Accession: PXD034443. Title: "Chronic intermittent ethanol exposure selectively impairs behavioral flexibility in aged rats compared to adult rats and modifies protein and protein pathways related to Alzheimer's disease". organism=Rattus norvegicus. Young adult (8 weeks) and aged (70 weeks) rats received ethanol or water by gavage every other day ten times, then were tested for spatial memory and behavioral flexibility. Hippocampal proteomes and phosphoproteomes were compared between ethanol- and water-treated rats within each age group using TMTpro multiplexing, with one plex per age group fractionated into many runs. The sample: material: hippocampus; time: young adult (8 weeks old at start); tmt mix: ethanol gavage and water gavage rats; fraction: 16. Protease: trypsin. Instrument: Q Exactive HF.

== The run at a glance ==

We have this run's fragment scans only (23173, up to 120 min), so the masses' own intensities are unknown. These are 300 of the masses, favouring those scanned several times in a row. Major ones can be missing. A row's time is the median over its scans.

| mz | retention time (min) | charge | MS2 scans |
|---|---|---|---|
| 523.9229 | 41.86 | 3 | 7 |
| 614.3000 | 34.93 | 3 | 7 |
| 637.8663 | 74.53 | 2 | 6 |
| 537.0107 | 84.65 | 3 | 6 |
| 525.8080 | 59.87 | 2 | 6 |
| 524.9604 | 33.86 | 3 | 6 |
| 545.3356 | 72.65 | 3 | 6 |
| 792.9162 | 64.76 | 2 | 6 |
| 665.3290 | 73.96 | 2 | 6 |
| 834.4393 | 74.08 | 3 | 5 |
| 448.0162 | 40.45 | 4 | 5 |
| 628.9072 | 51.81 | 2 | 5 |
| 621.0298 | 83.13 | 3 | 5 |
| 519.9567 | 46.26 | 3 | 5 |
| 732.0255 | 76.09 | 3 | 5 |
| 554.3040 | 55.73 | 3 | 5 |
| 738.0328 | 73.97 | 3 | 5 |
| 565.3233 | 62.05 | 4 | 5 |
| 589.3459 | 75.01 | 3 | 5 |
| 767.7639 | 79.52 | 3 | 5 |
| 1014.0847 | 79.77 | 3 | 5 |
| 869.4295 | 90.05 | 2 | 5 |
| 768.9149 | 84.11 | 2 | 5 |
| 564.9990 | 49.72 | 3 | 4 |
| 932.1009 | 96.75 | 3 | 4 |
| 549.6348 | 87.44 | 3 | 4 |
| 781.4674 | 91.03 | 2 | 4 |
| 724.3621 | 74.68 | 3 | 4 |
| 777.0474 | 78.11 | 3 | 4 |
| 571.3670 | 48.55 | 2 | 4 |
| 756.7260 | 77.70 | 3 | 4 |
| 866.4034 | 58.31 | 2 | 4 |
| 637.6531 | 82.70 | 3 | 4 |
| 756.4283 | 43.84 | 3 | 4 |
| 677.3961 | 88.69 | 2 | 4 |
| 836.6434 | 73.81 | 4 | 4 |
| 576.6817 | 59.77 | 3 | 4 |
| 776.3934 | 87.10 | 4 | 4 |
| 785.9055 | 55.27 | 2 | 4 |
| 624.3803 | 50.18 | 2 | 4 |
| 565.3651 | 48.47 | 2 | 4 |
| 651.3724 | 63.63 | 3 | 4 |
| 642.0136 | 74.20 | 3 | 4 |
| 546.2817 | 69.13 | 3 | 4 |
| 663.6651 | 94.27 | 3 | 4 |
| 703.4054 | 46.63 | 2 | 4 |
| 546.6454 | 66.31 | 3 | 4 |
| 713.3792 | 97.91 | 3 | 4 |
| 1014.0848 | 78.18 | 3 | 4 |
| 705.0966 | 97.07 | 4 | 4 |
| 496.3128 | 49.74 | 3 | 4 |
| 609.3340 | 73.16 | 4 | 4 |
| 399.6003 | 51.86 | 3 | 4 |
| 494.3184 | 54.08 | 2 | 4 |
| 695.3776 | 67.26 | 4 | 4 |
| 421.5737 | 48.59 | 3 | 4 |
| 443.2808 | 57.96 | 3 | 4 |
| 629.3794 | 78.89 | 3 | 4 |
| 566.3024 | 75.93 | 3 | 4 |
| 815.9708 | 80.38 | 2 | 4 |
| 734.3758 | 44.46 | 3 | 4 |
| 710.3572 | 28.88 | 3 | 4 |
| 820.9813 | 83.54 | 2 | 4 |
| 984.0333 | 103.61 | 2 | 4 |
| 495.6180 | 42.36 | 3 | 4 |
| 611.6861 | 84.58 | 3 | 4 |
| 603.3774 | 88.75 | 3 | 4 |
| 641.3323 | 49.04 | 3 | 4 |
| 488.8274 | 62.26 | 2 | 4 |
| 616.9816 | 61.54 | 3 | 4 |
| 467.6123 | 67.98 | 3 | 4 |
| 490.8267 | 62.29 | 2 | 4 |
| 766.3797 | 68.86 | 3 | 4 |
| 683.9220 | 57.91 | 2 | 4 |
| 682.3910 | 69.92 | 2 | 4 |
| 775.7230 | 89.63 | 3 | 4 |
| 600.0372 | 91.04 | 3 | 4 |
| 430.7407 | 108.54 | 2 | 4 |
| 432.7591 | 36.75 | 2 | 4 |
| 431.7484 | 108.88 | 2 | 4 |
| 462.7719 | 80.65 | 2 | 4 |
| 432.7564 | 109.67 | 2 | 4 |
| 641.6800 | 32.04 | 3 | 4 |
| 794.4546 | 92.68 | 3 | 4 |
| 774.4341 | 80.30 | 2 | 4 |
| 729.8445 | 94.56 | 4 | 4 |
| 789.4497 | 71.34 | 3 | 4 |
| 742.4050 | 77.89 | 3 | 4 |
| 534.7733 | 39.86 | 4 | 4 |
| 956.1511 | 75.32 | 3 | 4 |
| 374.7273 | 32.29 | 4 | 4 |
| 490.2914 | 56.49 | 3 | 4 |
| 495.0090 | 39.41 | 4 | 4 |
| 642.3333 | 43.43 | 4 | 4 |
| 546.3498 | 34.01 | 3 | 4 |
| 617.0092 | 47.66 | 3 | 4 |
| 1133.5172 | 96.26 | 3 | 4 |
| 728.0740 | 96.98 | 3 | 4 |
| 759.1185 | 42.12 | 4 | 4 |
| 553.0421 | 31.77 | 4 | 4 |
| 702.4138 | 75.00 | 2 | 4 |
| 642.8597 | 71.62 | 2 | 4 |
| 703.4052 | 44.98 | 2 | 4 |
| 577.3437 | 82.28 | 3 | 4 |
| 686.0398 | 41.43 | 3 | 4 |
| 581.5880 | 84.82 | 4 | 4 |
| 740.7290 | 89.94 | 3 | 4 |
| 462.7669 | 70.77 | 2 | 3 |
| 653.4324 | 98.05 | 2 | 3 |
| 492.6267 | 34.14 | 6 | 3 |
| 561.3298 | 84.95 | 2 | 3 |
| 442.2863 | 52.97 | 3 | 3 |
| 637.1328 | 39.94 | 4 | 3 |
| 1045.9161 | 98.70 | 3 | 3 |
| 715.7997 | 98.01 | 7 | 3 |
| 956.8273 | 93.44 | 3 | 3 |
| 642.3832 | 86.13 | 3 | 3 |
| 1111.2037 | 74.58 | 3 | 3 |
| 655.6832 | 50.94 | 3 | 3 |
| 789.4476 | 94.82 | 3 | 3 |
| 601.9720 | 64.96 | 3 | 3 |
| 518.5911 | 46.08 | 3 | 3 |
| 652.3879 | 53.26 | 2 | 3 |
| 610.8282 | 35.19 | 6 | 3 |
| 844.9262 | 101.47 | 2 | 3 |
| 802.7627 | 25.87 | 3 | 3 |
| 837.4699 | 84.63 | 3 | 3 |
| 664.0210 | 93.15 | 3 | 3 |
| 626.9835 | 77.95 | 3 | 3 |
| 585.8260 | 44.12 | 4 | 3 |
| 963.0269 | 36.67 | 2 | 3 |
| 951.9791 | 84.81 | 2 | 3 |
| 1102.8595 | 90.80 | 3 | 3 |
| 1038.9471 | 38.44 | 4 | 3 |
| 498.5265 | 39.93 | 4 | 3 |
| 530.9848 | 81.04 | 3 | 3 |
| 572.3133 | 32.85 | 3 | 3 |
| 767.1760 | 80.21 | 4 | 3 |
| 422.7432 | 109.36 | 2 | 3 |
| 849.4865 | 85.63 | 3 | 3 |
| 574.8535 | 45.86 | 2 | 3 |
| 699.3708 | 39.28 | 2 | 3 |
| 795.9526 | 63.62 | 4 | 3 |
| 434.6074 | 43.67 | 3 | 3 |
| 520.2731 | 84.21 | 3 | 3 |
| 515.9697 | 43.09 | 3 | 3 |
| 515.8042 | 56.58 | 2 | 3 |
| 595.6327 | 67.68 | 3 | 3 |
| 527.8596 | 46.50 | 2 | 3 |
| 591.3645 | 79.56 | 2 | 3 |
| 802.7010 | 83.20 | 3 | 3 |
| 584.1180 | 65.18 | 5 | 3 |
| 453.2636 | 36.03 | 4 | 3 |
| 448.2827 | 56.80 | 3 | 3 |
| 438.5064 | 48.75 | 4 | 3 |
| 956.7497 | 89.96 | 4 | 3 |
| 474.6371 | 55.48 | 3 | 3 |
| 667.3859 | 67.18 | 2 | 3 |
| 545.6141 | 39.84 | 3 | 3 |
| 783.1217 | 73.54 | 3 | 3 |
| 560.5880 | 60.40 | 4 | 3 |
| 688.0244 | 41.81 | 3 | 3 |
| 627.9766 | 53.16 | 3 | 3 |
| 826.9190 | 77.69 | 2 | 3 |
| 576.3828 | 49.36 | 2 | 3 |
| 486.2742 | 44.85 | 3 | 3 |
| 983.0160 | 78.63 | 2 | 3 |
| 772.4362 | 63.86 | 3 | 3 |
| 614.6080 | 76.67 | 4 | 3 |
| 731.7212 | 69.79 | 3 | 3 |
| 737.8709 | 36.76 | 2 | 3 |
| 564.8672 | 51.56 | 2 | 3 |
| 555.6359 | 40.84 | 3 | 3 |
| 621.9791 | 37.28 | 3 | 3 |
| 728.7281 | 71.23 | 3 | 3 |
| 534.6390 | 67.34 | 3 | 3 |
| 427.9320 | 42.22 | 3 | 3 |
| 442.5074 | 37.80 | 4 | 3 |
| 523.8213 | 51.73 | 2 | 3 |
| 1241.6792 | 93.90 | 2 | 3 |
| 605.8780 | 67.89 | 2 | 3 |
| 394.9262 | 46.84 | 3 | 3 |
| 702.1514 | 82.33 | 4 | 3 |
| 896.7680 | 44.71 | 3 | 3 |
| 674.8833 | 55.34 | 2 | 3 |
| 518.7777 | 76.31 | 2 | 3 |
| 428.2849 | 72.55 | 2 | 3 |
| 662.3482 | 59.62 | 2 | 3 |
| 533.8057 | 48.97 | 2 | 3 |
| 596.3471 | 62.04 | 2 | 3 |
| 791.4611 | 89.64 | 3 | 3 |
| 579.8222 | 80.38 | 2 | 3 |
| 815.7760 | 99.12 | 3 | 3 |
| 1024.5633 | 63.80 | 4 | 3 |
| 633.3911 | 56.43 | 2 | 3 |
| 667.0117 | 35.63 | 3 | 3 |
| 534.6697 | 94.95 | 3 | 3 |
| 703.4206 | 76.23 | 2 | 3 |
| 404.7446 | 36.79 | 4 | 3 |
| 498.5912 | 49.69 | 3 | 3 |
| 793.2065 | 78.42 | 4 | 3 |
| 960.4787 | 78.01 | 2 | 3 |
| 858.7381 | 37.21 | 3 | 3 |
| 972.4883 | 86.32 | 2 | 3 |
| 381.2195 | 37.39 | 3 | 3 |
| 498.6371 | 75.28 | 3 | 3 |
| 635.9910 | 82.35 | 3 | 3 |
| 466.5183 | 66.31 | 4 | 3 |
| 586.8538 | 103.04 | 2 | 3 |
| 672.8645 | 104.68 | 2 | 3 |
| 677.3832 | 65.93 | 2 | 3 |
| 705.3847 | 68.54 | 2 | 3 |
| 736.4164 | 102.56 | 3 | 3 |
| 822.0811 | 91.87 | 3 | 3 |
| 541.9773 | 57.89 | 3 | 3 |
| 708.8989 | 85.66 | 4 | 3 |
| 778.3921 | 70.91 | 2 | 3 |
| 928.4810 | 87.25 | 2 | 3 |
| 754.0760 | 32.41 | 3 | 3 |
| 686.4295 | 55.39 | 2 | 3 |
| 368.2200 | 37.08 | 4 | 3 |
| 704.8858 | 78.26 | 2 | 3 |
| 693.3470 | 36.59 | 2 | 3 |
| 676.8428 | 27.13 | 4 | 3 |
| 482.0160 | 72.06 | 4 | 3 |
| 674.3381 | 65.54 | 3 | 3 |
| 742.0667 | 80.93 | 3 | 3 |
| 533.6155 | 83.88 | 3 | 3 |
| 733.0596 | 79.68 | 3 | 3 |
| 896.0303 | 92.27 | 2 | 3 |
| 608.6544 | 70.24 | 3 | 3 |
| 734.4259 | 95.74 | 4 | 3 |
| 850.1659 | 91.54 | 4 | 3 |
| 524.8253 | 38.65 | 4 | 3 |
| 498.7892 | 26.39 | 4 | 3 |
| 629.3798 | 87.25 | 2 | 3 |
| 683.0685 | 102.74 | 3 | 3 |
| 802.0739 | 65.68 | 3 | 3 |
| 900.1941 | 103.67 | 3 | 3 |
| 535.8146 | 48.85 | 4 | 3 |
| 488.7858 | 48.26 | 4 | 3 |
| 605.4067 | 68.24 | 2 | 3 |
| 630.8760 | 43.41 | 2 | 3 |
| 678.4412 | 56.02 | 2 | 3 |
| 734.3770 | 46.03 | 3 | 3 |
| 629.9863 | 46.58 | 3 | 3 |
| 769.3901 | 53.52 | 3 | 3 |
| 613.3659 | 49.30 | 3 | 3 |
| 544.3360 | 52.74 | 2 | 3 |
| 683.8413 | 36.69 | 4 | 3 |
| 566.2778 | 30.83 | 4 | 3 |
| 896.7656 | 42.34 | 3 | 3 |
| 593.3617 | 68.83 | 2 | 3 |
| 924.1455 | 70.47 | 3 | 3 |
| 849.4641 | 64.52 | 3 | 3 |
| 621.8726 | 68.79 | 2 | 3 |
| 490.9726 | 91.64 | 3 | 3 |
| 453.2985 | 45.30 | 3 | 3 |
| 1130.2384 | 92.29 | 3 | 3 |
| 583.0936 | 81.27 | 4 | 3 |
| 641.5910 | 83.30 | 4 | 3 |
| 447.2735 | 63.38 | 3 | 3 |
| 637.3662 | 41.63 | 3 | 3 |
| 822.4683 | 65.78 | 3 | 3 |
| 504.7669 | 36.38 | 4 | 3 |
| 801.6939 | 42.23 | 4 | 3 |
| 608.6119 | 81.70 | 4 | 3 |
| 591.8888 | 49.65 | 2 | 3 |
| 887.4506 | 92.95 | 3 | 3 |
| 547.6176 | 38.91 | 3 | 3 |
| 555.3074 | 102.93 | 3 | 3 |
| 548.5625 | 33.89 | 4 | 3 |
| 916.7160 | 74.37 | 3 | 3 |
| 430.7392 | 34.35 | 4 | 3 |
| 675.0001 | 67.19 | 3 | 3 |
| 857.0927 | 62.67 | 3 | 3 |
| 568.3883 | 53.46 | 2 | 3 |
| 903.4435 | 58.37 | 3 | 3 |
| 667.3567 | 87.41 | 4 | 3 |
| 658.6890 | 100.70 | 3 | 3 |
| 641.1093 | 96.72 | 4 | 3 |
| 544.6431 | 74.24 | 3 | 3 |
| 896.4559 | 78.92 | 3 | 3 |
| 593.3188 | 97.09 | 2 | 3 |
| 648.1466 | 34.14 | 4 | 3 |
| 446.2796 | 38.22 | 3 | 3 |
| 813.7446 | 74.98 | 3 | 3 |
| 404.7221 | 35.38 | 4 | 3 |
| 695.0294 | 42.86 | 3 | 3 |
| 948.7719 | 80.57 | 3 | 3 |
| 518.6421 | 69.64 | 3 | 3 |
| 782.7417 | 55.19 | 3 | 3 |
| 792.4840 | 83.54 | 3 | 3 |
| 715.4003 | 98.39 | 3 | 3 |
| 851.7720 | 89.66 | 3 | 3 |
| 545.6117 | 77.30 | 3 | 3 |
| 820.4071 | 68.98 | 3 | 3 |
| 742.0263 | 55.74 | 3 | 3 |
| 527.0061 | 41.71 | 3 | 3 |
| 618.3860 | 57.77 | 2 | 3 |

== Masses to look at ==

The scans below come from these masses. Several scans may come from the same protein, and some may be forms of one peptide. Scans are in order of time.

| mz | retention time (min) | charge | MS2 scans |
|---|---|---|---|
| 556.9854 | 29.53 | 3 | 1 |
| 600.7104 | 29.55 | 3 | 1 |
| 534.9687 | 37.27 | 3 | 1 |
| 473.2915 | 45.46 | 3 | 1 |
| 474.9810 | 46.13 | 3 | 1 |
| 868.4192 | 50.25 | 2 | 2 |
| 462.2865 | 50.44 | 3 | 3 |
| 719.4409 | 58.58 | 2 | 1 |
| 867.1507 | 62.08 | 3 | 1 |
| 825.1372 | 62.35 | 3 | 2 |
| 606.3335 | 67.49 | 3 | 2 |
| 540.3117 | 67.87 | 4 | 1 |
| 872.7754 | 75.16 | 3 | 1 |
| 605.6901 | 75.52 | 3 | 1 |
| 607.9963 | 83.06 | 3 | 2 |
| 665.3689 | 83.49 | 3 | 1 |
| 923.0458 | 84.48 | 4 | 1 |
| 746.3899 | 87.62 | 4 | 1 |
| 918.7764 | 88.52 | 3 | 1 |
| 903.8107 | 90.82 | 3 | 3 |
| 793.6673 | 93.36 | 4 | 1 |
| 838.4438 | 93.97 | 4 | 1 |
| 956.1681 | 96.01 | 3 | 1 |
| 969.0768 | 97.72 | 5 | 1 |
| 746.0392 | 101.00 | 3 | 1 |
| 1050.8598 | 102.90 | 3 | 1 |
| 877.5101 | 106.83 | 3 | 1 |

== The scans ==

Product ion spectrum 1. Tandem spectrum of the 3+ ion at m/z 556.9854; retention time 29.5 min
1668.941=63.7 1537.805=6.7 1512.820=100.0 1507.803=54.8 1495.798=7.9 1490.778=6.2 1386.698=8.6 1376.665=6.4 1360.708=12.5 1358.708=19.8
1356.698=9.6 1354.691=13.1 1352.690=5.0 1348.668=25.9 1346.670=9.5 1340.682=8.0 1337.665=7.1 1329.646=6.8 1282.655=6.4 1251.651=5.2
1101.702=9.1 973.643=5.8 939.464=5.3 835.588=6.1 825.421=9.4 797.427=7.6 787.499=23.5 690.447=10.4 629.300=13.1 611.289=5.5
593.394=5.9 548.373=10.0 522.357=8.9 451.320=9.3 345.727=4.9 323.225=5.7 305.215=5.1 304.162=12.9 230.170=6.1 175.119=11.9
Suggested sequence: [TMTpro]-LQK[TMTpro]EEEER
Confidence in the match: very weak, 30%
Next best: [TMTpro]-IEEQK[TMTpro]EER (very weak, 15%); [TMTpro]-LEK[TMTpro]EEQER (very weak, 10%)
Another sequence also explains some of the peaks.
Assigned peaks for the first candidate:
y1 175.119
y2 304.162
whole tag 305.215
y7 1251.651
p 1668.941

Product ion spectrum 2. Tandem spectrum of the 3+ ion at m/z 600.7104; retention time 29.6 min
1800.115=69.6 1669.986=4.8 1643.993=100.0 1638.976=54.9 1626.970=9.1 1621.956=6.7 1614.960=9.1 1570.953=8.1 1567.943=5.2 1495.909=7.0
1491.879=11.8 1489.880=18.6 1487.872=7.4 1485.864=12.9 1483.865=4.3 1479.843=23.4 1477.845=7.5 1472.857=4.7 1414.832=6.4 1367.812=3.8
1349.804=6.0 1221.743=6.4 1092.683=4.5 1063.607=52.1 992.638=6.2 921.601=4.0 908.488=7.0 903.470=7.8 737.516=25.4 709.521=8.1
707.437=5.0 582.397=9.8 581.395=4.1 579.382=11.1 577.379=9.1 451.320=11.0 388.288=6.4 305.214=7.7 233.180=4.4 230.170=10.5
Suggested sequence: [TMTpro]-K[TMTpro]PSATQQK[TMTpro]
Confidence in the match: very strong, 99%
Assigned peaks:
whole tag 305.214
y1 451.320
y2 579.382
y3 707.437
a1 709.521
b1 737.516
b3 921.601
b4 992.638
y7 1063.607
b6 1221.743
b7 1349.804
p 1800.115

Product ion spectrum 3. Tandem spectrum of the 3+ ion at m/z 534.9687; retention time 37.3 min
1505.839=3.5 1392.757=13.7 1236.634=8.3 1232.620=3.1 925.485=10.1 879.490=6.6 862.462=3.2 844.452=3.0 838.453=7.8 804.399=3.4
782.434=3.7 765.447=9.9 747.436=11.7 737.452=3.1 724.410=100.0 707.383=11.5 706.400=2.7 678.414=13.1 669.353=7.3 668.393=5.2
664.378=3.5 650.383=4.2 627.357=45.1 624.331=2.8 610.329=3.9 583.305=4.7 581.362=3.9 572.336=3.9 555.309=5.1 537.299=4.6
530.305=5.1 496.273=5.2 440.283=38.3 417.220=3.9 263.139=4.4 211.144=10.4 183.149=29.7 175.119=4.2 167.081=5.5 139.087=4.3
Suggested sequence: none found

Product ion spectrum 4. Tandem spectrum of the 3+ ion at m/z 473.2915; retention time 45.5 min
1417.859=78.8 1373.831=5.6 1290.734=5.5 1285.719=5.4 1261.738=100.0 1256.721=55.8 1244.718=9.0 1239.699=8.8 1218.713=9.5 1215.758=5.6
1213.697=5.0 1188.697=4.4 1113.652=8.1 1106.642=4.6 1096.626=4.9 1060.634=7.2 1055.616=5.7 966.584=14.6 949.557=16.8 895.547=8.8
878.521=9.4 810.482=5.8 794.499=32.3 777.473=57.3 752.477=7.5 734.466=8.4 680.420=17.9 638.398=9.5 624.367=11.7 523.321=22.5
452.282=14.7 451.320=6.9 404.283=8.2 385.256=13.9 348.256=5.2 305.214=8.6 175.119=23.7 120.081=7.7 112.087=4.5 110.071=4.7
Suggested sequence: [TMTpro]-FATPGVRPLR
Confidence in the match: very strong, 99%
Assigned peaks:
R-NH3 immonium 112.087
F immonium 120.081
y1 175.119
whole tag 305.214
y3 385.256
b1 452.282
b2 523.321
b3 624.367
y6-NH3 680.420
y7-NH3 777.473
y7 794.499
y8-NH3 878.521
y8 895.547
y9-NH3 949.557
y9 966.584
p 1417.859

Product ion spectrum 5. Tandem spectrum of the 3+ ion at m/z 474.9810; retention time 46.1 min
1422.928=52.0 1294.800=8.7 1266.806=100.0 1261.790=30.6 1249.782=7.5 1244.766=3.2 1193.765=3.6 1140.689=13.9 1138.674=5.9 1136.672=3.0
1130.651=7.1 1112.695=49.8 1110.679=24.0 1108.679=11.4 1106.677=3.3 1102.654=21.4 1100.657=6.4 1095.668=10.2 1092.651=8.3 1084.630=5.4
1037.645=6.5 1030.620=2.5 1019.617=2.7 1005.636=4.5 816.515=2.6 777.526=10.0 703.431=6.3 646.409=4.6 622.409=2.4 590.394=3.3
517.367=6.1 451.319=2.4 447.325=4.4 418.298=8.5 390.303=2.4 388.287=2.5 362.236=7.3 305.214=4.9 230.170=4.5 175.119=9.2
Suggested sequence: [TMTpro]-LVEGLK[TMTpro]R
Confidence in the match: strong, 85%
Next best: [TMTpro]-LVEGIK[TMTpro]R (very weak, 5%)
These differ only by I and L, which have the same mass.
Assigned peaks for the first candidate:
y1 175.119
whole tag 305.214
a1 390.303
b1 418.298
b2 517.367
y2-NH3 590.394
b3 646.409
b4 703.431
y4 777.526
b5 816.515
y6 1005.636
p 1422.928

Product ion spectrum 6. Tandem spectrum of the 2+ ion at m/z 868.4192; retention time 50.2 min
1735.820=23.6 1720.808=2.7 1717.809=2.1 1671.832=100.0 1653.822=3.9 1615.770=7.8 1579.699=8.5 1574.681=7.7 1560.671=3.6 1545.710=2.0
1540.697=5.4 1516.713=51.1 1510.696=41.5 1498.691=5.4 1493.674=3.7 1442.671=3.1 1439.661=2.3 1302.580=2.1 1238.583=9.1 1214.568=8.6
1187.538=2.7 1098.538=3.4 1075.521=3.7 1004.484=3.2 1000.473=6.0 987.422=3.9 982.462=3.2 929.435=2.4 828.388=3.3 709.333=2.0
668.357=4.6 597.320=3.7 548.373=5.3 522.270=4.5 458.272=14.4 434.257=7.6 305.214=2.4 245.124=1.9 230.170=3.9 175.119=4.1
Suggested sequence: [TMTpro]-EYAC[Carbamidomethyl]TAVDM[Oxidation]ISR
Confidence in the match: strong, 90%
Assigned peaks:
y1 175.119
y2-NH3 245.124
whole tag 305.214
b1 434.257
y4-CH4SO 458.272
y4 522.270
b2 597.320
b3 668.357
b4 828.388
b5 929.435
b6-H2O 982.462
b6 1000.473
y9-CH4SO 1004.484
y10-CH4SO 1075.521
b8 1214.568
y11-CH4SO 1238.583
y11 1302.580
p 1735.820

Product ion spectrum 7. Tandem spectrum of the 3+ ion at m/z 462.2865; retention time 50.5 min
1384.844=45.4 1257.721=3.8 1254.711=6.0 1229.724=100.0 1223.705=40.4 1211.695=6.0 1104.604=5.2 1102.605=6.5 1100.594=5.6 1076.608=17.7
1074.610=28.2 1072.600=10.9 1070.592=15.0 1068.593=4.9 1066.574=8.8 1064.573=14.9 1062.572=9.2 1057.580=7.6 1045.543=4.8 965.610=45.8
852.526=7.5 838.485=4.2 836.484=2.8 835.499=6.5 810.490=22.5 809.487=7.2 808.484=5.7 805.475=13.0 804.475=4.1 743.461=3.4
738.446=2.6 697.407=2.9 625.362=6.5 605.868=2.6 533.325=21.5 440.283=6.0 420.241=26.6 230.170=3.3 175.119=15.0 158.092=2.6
Suggested sequence: unknown

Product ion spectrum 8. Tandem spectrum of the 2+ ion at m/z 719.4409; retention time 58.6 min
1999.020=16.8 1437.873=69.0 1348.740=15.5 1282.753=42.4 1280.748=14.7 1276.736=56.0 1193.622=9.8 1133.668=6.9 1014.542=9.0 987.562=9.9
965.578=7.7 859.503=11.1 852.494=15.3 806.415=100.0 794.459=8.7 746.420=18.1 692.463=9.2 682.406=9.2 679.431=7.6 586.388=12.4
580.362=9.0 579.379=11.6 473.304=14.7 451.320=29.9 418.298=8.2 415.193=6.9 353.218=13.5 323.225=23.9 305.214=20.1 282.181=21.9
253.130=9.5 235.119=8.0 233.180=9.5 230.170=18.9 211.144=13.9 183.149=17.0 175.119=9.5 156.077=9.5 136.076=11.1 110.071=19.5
Suggested sequence: [TMTpro]-PALC[Carbamidomethyl]IQK[TMTpro]
Confidence in the match: very strong, 99%
Assigned peaks:
whole tag 305.214
y1 451.320
b2 473.304
y2 579.379
b3 586.388
y3 692.463
b4 746.420
y4 852.494
b5 859.503
y5 965.578
b6 987.562
p 1437.873

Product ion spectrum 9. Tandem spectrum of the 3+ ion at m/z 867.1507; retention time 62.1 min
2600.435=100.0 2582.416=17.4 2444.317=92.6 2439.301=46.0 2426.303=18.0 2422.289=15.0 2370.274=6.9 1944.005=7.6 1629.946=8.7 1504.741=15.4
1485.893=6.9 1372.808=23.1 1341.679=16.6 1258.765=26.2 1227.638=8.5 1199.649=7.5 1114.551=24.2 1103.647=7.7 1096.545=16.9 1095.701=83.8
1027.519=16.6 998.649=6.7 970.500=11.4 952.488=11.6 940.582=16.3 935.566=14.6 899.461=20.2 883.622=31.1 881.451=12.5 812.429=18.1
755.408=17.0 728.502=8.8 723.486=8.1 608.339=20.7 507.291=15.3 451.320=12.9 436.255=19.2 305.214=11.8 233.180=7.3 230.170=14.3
Suggested sequence: [TMTpro]-MATFGSAGSINYPDK[TMTpro]K[TMTpro]
Confidence in the match: very strong, 99%
Assigned peaks:
whole tag 305.214
b1 436.255
y1 451.320
b2 507.291
b3 608.339
b4 755.408
b5 812.429
b6-H2O 881.451
y2 883.622
b6 899.461
b7-H2O 952.488
b7 970.500
y3 998.649
b8 1027.519
y4 1095.701
b9-H2O 1096.545
b9 1114.551
b10 1227.638
y5 1258.765
b11 1341.679
y6 1372.808
y7 1485.893
b12 1504.741
y9 1629.946

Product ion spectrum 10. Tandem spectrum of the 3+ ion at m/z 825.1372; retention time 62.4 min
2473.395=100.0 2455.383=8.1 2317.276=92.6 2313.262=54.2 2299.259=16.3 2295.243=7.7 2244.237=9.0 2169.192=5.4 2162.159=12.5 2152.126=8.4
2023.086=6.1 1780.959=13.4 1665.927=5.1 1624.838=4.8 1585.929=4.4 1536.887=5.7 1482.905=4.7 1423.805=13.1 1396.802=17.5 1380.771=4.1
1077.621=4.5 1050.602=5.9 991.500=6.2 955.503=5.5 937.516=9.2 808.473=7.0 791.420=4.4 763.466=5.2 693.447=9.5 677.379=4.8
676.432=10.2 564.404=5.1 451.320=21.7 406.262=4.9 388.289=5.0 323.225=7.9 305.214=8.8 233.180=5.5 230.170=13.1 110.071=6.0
Suggested sequence: [TMTpro]-TAAENAEK[TMTpro]IEDELK[TMTpro]
Confidence in the match: very strong, 99%
Assigned peaks:
whole tag 305.214
b1 406.262
y1 451.320
y2 564.404
b4 677.379
y3 693.447
b5 791.420
y4 808.473
y5 937.516
b12^2 955.503
b7 991.500
y6 1050.602
b8 1423.805
y7 1482.905
b9 1536.887
b10 1665.927
b11 1780.959
b13 2023.086
p 2473.395

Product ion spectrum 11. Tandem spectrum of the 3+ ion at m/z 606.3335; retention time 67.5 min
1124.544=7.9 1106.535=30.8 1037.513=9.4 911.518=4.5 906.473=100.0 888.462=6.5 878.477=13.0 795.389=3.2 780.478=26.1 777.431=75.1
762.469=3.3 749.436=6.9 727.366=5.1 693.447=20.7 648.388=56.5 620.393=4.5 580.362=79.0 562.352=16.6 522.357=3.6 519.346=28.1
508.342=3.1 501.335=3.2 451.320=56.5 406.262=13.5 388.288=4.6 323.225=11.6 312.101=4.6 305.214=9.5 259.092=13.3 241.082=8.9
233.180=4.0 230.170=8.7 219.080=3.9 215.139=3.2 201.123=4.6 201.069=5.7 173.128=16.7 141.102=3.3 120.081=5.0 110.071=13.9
Suggested sequence: [TMTpro]-TLEEEMSLEK[TMTpro]
Confidence in the match: very strong, 99%
Assigned peaks:
int(SL-CO) 173.128
int(MS-H2O) 201.069
int(SL) 201.123
int(MS) 219.080
int(EE-H2O) 241.082
int(EE) 259.092
whole tag 305.214
b1 406.262
y1 451.320
b2-H2O 501.335
b2 519.346
y2-H2O 562.352
y2 580.362
a3 620.393
b3 648.388
y3 693.447
a4 749.436
y4-H2O 762.469
b4 777.431
y4 780.478
a5 878.477
b5-H2O 888.462
b5 906.473
y5 911.518
b6 1037.513
b7-H2O 1106.535
b7 1124.544

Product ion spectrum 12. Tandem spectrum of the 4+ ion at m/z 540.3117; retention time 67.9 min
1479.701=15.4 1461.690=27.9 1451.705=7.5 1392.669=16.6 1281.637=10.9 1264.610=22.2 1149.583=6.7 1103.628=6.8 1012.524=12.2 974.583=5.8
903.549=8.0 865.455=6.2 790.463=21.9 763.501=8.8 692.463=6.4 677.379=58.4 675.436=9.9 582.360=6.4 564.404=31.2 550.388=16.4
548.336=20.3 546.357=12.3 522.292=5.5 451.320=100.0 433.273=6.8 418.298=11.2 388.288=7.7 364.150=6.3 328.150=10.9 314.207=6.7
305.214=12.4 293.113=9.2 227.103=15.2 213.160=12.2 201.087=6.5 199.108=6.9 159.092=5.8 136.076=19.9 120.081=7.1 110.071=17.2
Suggested sequence: DK[TMTpro]EIIAEYEAQIK[TMTpro]
Confidence in the match: very strong, 99%
Assigned peaks:
Y immonium 136.076
int(AE) 201.087
int(EY) 293.113
whole tag 305.214
int(AEY) 364.150
y1 451.320
b2 548.336
y2 564.404
y3-NH3 675.436
b3 677.379
y3 692.463
y4 763.501
b4 790.463
b5 903.549
b6 974.583
b7 1103.628

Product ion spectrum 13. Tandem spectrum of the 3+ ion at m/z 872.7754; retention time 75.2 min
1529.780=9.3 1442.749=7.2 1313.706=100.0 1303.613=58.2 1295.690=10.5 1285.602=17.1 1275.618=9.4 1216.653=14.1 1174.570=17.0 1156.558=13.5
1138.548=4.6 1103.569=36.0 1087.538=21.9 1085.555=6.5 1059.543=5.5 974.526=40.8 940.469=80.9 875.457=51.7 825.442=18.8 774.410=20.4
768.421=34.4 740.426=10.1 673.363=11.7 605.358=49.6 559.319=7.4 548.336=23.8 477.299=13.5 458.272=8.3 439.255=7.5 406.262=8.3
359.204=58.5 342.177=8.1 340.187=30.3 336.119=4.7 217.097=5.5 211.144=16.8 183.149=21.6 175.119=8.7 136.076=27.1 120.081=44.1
Suggested sequence: [TMTpro]-TAAGYGDFSEPLEVTTNTVPSR
Confidence in the match: very strong, 99%
Assigned peaks:
F immonium 120.081
Y immonium 136.076
y1 175.119
int(PL-CO) 183.149
int(PL) 211.144
int(YGD) 336.119
int(EPL) 340.187
y3-NH3 342.177
y3 359.204
b1 406.262
int(PLEV) 439.255
y4 458.272
b2 477.299
b3 548.336
y5 559.319
b4 605.358
y6 673.363
a5 740.426
b5 768.421
y7 774.410
b6 825.442
y8 875.457
b7 940.469
y9 974.526
a8 1059.543
y10-H2O 1085.555
b8 1087.538
y10 1103.569
b9-H2O 1156.558
b9 1174.570
y11 1216.653
a10 1275.618
b10-H2O 1285.602
y12-H2O 1295.690
b10 1303.613
y12 1313.706
y13 1442.749
y14 1529.780

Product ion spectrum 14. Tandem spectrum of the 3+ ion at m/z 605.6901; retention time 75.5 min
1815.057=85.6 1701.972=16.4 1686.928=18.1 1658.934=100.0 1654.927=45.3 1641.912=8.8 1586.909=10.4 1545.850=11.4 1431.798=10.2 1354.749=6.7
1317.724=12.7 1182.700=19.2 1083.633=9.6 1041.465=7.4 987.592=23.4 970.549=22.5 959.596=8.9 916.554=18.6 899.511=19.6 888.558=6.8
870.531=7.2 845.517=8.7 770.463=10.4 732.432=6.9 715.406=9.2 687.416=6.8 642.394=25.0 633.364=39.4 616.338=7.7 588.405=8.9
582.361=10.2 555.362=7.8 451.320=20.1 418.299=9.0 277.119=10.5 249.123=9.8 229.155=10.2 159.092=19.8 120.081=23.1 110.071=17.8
Suggested sequence: [TMTpro]-RGDVLAAWSGIRPL
Confidence in the match: very strong, 99%
Assigned peaks:
W immonium 159.092
y2 229.155
y5 555.362
b3-NH3 616.338
b3 633.364
y6 642.394
b4-NH3 715.406
b4 732.432
b5 845.517
a6 888.558
y8 899.511
b6 916.554
a7 959.596
y9 970.549
b7 987.592
y10 1083.633
y11 1182.700
b10 1317.724
y13 1354.749
b12 1586.909
p 1815.057

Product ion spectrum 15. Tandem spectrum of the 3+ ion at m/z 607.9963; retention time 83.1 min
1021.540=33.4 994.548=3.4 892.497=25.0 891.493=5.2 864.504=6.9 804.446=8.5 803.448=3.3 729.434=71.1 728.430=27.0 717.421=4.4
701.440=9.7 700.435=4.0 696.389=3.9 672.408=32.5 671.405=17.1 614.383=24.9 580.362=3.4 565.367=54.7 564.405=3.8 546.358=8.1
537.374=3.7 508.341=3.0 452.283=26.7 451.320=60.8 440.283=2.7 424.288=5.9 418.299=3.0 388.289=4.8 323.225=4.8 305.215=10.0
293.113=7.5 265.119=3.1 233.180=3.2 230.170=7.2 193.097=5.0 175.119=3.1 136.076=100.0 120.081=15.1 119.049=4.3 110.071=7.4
Suggested sequence: [TMTpro]-FLYYEMGYK[TMTpro]
Confidence in the match: very strong, 99%
Assigned peaks:
F immonium 120.081
Y immonium 136.076
int(YE-CO) 265.119
int(YE) 293.113
whole tag 305.215
a1 424.288
y1 451.320
b1 452.283
a2 537.374
b2 565.367
y2 614.383
y3 671.405
a3 700.435
b3 728.430
b4 891.493

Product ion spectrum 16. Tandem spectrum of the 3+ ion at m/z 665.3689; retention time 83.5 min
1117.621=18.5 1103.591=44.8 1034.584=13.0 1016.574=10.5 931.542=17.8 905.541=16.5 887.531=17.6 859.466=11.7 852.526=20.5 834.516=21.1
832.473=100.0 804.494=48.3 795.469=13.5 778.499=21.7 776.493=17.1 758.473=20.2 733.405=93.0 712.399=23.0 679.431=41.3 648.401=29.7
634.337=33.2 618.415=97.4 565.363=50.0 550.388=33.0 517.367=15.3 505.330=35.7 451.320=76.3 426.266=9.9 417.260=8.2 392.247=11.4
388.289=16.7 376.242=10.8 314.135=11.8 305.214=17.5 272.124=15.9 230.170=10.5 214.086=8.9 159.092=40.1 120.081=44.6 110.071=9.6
Suggested sequence: [TMTpro]-SLLWTETFM[Oxidation]NK[TMTpro]
Confidence in the match: very strong, 99%
Assigned peaks:
F immonium 120.081
W immonium 159.092
whole tag 305.214
b1 392.247
y1 451.320
b2 505.330
y2 565.363
b3 618.415
y3-CH4SO 648.401
y3 712.399
y4-CH4SO 795.469
b4 804.494
y4 859.466
b5-H2O 887.531
b5 905.541
b6-H2O 1016.574
b6 1034.584
b7-H2O 1117.621

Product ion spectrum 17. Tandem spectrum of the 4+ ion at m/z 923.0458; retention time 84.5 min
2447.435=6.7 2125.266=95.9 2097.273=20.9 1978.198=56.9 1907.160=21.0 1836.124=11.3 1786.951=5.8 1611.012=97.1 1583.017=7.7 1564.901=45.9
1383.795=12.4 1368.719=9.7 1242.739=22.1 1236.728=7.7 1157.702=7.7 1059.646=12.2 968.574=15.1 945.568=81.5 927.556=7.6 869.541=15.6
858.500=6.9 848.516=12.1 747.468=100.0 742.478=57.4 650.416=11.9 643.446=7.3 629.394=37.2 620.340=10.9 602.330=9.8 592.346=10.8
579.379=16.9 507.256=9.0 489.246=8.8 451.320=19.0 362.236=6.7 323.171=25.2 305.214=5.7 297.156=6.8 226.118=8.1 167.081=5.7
Suggested sequence: [TMTpro]-GPAVLPEPLK[TMTpro]PQAAFPPQPSLPTPAQK[TMTpro]
Confidence in the match: very strong, 99%
Assigned peaks:
int(PQ) 226.118
int(PQA) 297.156
whole tag 305.214
int(PPQ) 323.171
b1 362.236
y1 451.320
int(PPQPS) 507.256
y2 579.379
int(PPQPSL) 620.340
b4 629.394
int(PLK[TMTpro]) 643.446
y3 650.416
b5 742.478
y4 747.468
y5 848.516
int(PEPLK[TMTpro]) 869.541
y6-H2O 927.556
y6 945.568
b7 968.574
y9 1242.739
y12 1564.901
a10 1583.017
b10 1611.012
b12 1836.124
b13 1907.160
b14 1978.198
a15 2097.273
b15 2125.266
b18 2447.435

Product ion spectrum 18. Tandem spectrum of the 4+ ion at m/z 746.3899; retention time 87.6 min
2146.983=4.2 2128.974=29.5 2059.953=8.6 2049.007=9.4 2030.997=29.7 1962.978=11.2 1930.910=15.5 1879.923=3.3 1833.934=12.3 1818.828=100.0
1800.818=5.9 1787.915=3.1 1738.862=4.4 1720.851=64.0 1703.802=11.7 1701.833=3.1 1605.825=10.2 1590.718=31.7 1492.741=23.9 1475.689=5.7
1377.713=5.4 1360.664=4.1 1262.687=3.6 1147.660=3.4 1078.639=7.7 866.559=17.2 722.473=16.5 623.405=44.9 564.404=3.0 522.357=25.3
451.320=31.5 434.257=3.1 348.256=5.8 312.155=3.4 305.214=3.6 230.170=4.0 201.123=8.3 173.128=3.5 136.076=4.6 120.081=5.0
Suggested sequence: [TMTpro]-EK[TMTpro]PDS[Phospho]DDDLDIESLVTAK[TMTpro]
Confidence in the match: very strong, 98%
Assigned peaks:
int(SL-CO) 173.128
int(SL) 201.123
whole tag 305.214
b1 434.257
y1 451.320
y2 522.357
y3 623.405
y4 722.473
b2 866.559
b4 1078.639
b5-H3PO4 1147.660
b6-H3PO4 1262.687
b6 1360.664
b7-H3PO4 1377.713
b7 1475.689
b8-H3PO4 1492.741
b8 1590.718
b9-H3PO4 1605.825
b9 1703.802
b10-H3PO4 1720.851
b10-H2O 1800.818
b10 1818.828
b11-H3PO4 1833.934
b12-H3PO4 1962.978

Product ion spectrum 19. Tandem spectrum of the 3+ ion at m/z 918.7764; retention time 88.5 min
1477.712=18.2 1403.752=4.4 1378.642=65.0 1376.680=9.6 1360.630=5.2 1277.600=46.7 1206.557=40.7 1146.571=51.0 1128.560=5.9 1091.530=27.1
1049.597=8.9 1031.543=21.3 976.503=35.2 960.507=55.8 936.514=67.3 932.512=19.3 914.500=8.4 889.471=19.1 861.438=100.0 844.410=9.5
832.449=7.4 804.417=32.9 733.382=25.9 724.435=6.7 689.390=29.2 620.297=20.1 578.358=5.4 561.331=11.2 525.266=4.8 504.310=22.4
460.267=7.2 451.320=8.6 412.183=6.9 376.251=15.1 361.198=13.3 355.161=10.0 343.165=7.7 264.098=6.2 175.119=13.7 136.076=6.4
Suggested sequence: [TMTpro]-AQGQDGVADMVTADDSGVLC[Carbamidomethyl]VWR
Confidence in the match: very strong, 99%
Assigned peaks:
y1 175.119
y2 361.198
b1 376.251
y3 460.267
b2 504.310
b3 561.331
y4 620.297
b4 689.390
y5 733.382
b5 804.417
y6 832.449
b6-NH3 844.410
b6 861.438
y7 889.471
a7 932.512
b7 960.507
y8 976.503
b8 1031.543
y9 1091.530
b9-H2O 1128.560
b9 1146.571
y10 1206.557
b10 1277.600
y12-H2O 1360.630
b11 1376.680
y12 1378.642

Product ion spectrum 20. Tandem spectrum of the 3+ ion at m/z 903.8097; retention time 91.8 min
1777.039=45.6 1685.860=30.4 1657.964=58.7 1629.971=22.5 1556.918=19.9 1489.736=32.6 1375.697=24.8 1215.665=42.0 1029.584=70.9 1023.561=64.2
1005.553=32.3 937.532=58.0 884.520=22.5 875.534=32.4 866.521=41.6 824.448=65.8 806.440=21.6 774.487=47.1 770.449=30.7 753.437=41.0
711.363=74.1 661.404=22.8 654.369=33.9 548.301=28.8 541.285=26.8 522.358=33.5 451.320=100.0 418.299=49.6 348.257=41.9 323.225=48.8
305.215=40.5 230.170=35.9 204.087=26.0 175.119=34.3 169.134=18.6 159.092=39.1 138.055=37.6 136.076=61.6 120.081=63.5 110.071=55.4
Suggested sequence: [TMTpro]-DQYLLSPVNC[Carbamidomethyl]WYLVLHQTR
Confidence in the match: very strong, 99%
Assigned peaks:
H immonium 110.071
Y immonium 136.076
W immonium 159.092
y1 175.119
whole tag 305.215
y4 541.285
b2 548.301
y5 654.369
b3 711.363
y6 753.437
b4-H2O 806.440
b4 824.448
y7 866.521
b5 937.532
y8 1029.584
y9 1215.665
y10 1375.697
y11 1489.736
y13 1685.860

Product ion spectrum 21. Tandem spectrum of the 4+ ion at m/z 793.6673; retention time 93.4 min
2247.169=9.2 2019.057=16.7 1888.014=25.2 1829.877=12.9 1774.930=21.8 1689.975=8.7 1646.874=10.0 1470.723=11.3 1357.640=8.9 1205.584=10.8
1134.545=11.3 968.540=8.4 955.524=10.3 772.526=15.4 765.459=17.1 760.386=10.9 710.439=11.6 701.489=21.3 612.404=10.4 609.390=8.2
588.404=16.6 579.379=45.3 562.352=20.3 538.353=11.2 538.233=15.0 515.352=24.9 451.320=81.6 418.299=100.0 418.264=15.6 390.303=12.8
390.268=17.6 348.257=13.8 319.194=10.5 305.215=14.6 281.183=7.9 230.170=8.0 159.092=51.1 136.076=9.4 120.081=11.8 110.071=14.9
Suggested sequence: [TMTpro]-LPPPMDC[Carbamidomethyl]PIALHQLMLDC[Carbamidomethyl]WQK[TMTpro]
Confidence in the match: very strong, 99%
Assigned peaks:
H immonium 110.071
W immonium 159.092
whole tag 305.215
a1 390.303
b1 418.299
y1 451.320
b2 515.352
int(PPPMD) 538.233
y2-NH3 562.352
y2 579.379
b3 612.404
y3 765.459
b6 955.524
b12 1646.874
b13 1774.930
b14 1888.014
b15 2019.057
b17 2247.169

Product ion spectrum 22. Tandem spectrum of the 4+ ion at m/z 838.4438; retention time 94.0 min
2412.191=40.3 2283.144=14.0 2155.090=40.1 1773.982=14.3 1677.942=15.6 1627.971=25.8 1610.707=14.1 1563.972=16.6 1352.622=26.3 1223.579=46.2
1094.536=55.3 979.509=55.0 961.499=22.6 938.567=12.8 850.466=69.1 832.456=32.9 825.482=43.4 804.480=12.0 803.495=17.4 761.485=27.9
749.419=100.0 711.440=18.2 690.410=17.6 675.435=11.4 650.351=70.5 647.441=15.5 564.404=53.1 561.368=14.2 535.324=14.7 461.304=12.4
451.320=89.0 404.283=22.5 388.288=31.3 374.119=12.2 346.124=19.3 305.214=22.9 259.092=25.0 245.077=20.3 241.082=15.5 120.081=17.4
Suggested sequence: [TMTpro]-VMDVTEDEEEEIK[TMTpro]QEINM[Oxidation]LK[TMTpro]
Confidence in the match: very strong, 99%
Assigned peaks:
int(EE-H2O) 241.082
int(ED) 245.077
int(EE) 259.092
whole tag 305.214
int(TED) 346.124
int(EDE) 374.119
b1 404.283
y1 451.320
b2 535.324
int(K[TMTpro]Q) 561.368
y2 564.404
y3-CH4SO 647.441
b3 650.351
int(EIK[TMTpro]) 675.435
int(K[TMTpro]QE) 690.410
y3 711.440
b4 749.419
y4-CH4SO 761.485
int(EIK[TMTpro]Q) 803.495
int(EEIK[TMTpro]) 804.480
y4 825.482
b5-H2O 832.456
b5 850.466
y5 938.567
b6-H2O 961.499
b6 979.509
b7 1094.536
b8 1223.579
b9 1352.622
y8-CH4SO 1563.972
b11 1610.707
y8 1627.971

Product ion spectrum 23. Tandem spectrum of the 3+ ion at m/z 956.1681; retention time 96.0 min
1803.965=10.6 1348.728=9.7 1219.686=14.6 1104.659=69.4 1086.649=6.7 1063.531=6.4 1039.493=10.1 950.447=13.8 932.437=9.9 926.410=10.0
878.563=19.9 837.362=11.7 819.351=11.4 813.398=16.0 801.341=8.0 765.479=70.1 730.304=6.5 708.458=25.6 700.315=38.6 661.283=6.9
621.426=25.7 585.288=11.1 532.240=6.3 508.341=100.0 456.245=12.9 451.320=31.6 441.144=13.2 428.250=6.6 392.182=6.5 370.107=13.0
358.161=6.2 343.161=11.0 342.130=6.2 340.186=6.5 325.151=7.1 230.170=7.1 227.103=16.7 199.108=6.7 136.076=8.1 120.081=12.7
Suggested sequence: YDLESASAILPSSALEDPELGSLGK[TMTpro]
Confidence in the match: very strong, 99%
Assigned peaks:
Y immonium 136.076
int(PE-CO) 199.108
int(PE) 227.103
int(PEL) 340.186
int(EDP) 342.130
int(PSSA) 343.161
int(DLE) 358.161
b3 392.182
y1 451.320
int(PSSAL) 456.245
y2 508.341
int(PSSALE) 585.288
y3 621.426
b6-H2O 661.283
y4 708.458
y5 765.479
b8-H2O 819.351
b8 837.362
y6 878.563
b9-H2O 932.437
b9 950.447
b10 1063.531
y8-H2O 1086.649
y8 1104.659
y9 1219.686
y10 1348.728
y15 1803.965

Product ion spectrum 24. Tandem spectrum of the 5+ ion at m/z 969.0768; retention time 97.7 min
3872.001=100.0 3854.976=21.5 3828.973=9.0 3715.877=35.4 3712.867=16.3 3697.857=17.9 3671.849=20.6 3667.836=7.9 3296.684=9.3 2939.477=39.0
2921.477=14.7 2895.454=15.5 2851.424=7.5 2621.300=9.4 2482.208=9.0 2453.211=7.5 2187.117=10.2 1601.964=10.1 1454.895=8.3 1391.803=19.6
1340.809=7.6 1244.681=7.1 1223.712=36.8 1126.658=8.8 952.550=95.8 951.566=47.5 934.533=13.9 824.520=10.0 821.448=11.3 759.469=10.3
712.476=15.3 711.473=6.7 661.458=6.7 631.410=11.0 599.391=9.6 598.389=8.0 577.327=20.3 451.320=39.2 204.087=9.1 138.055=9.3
Suggested sequence: [TMTpro]-QVVQLEN[Deamidated]GAPAEEEEEEEEPIPPMSSYC[Carbamidomethyl]LLAENPYIK[TMTpro]
Confidence in the match: weak, 60%
Assigned peaks:
y1 451.320
b3 631.410
b4 759.469
y4 824.520
b9 1244.681
y16 2187.117

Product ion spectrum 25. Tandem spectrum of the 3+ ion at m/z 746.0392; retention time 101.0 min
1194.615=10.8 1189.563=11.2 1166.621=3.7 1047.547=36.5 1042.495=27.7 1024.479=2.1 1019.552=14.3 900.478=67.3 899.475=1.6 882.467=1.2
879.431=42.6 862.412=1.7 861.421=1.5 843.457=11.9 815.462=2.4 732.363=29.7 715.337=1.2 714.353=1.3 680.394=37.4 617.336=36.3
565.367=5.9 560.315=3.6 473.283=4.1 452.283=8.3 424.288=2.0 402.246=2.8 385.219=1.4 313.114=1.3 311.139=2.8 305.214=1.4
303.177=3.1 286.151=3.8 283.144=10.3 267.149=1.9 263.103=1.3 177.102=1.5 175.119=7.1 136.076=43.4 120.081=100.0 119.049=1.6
Suggested sequence: [TMTpro]-FLDYGFFYFDGSAVQR
Confidence in the match: very strong, 99%
Assigned peaks:
F immonium 120.081
Y immonium 136.076
y1 175.119
int(FD) 263.103
int(FY-CO) 283.144
y2-NH3 286.151
y2 303.177
whole tag 305.214
int(FY) 311.139
y3-NH3 385.219
y3 402.246
a1 424.288
b1 452.283
y4 473.283
y5 560.315
b2 565.367
y6 617.336
b3 680.394
y7-H2O 714.353
y7-NH3 715.337
y7 732.363
a4 815.462
b4 843.457
y8-H2O 861.421
y8-NH3 862.412
y8 879.431
b5-H2O 882.467
b5 900.478
a6 1019.552
y9-H2O 1024.479
y9 1042.495
b6 1047.547
a7 1166.621
y10 1189.563
b7 1194.615

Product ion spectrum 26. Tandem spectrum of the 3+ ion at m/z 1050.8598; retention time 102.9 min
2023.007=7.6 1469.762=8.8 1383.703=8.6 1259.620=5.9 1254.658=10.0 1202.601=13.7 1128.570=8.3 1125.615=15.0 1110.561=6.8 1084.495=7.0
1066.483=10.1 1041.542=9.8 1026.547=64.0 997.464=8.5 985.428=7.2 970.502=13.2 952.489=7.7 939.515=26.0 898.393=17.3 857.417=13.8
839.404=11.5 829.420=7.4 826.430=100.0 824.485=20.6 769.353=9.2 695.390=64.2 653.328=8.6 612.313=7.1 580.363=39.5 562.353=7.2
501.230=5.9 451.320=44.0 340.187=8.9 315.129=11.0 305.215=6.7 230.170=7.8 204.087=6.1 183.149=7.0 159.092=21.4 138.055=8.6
Suggested sequence: SVQGELGWIASPLEGGWEEVSIMDEK[TMTpro]
Confidence in the match: very strong, 99%
Assigned peaks:
W immonium 159.092
whole tag 305.215
int(QGE) 315.129
int(PLE) 340.187
y1 451.320
b5 501.230
y2-H2O 562.353
y2 580.363
b7-H2O 653.328
y3 695.390
y4 826.430
a8 829.420
b8-H2O 839.404
b8 857.417
y5 939.515
b9-H2O 952.489
b9 970.502
y6 1026.547
b10 1041.542
b11-H2O 1110.561
y7 1125.615
b11 1128.570
y8 1254.658
y9 1383.703
y15 2023.007

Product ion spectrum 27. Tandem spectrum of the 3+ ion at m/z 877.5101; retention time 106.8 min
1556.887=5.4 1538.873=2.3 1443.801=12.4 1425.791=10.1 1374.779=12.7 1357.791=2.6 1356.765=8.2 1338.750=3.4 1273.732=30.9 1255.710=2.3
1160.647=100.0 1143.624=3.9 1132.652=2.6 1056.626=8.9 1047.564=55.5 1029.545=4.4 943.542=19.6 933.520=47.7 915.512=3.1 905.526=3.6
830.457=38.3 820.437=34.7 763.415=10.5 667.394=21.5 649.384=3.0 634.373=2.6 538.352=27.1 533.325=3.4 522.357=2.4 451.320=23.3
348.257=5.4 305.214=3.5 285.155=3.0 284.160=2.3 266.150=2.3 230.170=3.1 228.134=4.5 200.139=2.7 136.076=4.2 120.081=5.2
Suggested sequence: [TMTpro]-LDTEGINLLTSLLLYESK[TMTpro]
Confidence in the match: very strong, 99%
Assigned peaks:
Y immonium 136.076
int(IN-CO) 200.139
int(IN) 228.134
int(GIN) 285.155
whole tag 305.214
y1 451.320
b2 533.325
y2 538.352
b3 634.373
y3-H2O 649.384
y3 667.394
b4 763.415
b5 820.437
y4 830.457
a6 905.526
b6-H2O 915.512
b6 933.520
y5 943.542
b7-H2O 1029.545
b7 1047.564
y6 1056.626
a8 1132.652
b8-NH3 1143.624
b8 1160.647
b9-H2O 1255.710
b9 1273.732
b10-H2O 1356.765
y9 1357.791
b10 1374.779
b11-H2O 1443.801
b12-H2O 1556.887

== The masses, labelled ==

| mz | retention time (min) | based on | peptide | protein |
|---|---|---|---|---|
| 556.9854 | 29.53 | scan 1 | [TMTpro]-LQK[TMTpro]EEEER (only a guess) | - |
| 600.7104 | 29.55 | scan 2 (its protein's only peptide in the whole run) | [TMTpro]-K[TMTpro]PSATQQK[TMTpro] | Ube2e3 (rests on one peptide) |
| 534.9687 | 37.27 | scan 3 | no label | - |
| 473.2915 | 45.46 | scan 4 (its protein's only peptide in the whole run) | [TMTpro]-FATPGVRPLR | Clstn3 (rests on one peptide) |
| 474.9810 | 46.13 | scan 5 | [TMTpro]-LVEGLK[TMTpro]R | Eef2 (or a close relative) |
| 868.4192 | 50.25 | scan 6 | [TMTpro]-EYAC[Carbamidomethyl]TAVDM[Oxidation]ISR | Gpd2 |
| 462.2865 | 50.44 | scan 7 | no label | - |
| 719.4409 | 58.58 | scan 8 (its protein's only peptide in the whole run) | [TMTpro]-PALC[Carbamidomethyl]IQK[TMTpro] | Sgsm1 (rests on one peptide) |
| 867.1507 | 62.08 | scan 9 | [TMTpro]-MATFGSAGSINYPDK[TMTpro]K[TMTpro] | Srgap3 |
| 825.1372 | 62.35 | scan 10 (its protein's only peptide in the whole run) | [TMTpro]-TAAENAEK[TMTpro]IEDELK[TMTpro] | Lrrfip2 (rests on one peptide) |
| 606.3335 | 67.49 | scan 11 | [TMTpro]-TLEEEMSLEK[TMTpro] | Synj1 |
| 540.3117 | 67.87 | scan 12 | DK[TMTpro]EIIAEYEAQIK[TMTpro] | Srgap3 |
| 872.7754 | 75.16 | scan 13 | [TMTpro]-TAAGYGDFSEPLEVTTNTVPSR | Epha4 |
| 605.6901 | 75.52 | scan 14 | [TMTpro]-RGDVLAAWSGIRPL | Gpd2 |
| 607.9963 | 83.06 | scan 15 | [TMTpro]-FLYYEMGYK[TMTpro] | Gpd2 |
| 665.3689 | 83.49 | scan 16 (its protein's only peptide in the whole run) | [TMTpro]-SLLWTETFM[Oxidation]NK[TMTpro] | Itgav (rests on one peptide) |
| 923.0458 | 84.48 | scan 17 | [TMTpro]-GPAVLPEPLK[TMTpro]PQAAFPPQPSLPTPAQK[TMTpro] | Synj1 |
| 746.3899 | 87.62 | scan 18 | [TMTpro]-EK[TMTpro]PDS[Phospho]DDDLDIESLVTAK[TMTpro] | Luzp1 |
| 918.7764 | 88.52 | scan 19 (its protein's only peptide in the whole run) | [TMTpro]-AQGQDGVADMVTADDSGVLC[Carbamidomethyl]VWR | Wdr54 (rests on one peptide) |
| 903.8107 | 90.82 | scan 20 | [TMTpro]-DQYLLSPVNC[Carbamidomethyl]WYLVLHQTR | Srgap3 |
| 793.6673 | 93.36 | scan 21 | [TMTpro]-LPPPMDC[Carbamidomethyl]PIALHQLMLDC[Carbamidomethyl]WQK[TMTpro] | Epha4 |
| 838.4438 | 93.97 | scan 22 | [TMTpro]-VMDVTEDEEEEIK[TMTpro]QEINM[Oxidation]LK[TMTpro] | Mink1 |
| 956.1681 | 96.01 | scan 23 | YDLESASAILPSSALEDPELGSLGK[TMTpro] | Rab11fip5 |
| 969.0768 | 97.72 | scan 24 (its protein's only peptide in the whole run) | [TMTpro]-QVVQLEN[Deamidated]GAPAEEEEEEEEPIPPMSSYC[Carbamidomethyl]LLAENPYIK[TMTpro] (uncertain) | Ap3d1, if the peptide is right (rests on one peptide) |
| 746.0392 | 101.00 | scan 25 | [TMTpro]-FLDYGFFYFDGSAVQR | Synj1 |
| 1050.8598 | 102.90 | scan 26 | SVQGELGWIASPLEGGWEEVSIMDEK[TMTpro] | Epha4 |
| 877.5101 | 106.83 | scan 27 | [TMTpro]-LDTEGINLLTSLLLYESK[TMTpro] | Cdk18 |

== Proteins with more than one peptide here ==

- Scans 6, 14 and 15: 3 peptides of Glycerol-3-phosphate dehydrogenase, mitochondrial (Gpd2, P35571). These scans cover residues 391-404, 543-554 and 598-606 of its 727 residues.
- Scans 9, 12 and 20: 3 peptides of SLIT-ROBO Rho GTPase activating protein 3 (Srgap3, A0A8I6GHT9). These scans cover residues 10-22, 89-107 and 919-934 of its 1104 residues.
- Scans 11, 17 and 25: 3 peptides of Synaptojanin-1 (Synj1, Q62910). These scans cover residues 358-373, 976-985 and 1230-1256 of its 1574 residues.
- Scans 13, 21 and 26: 3 peptides of receptor protein-tyrosine kinase (Epha4, D3ZZK3). These scans cover residues 38-63, 517-538 and 843-863 of its 986 residues.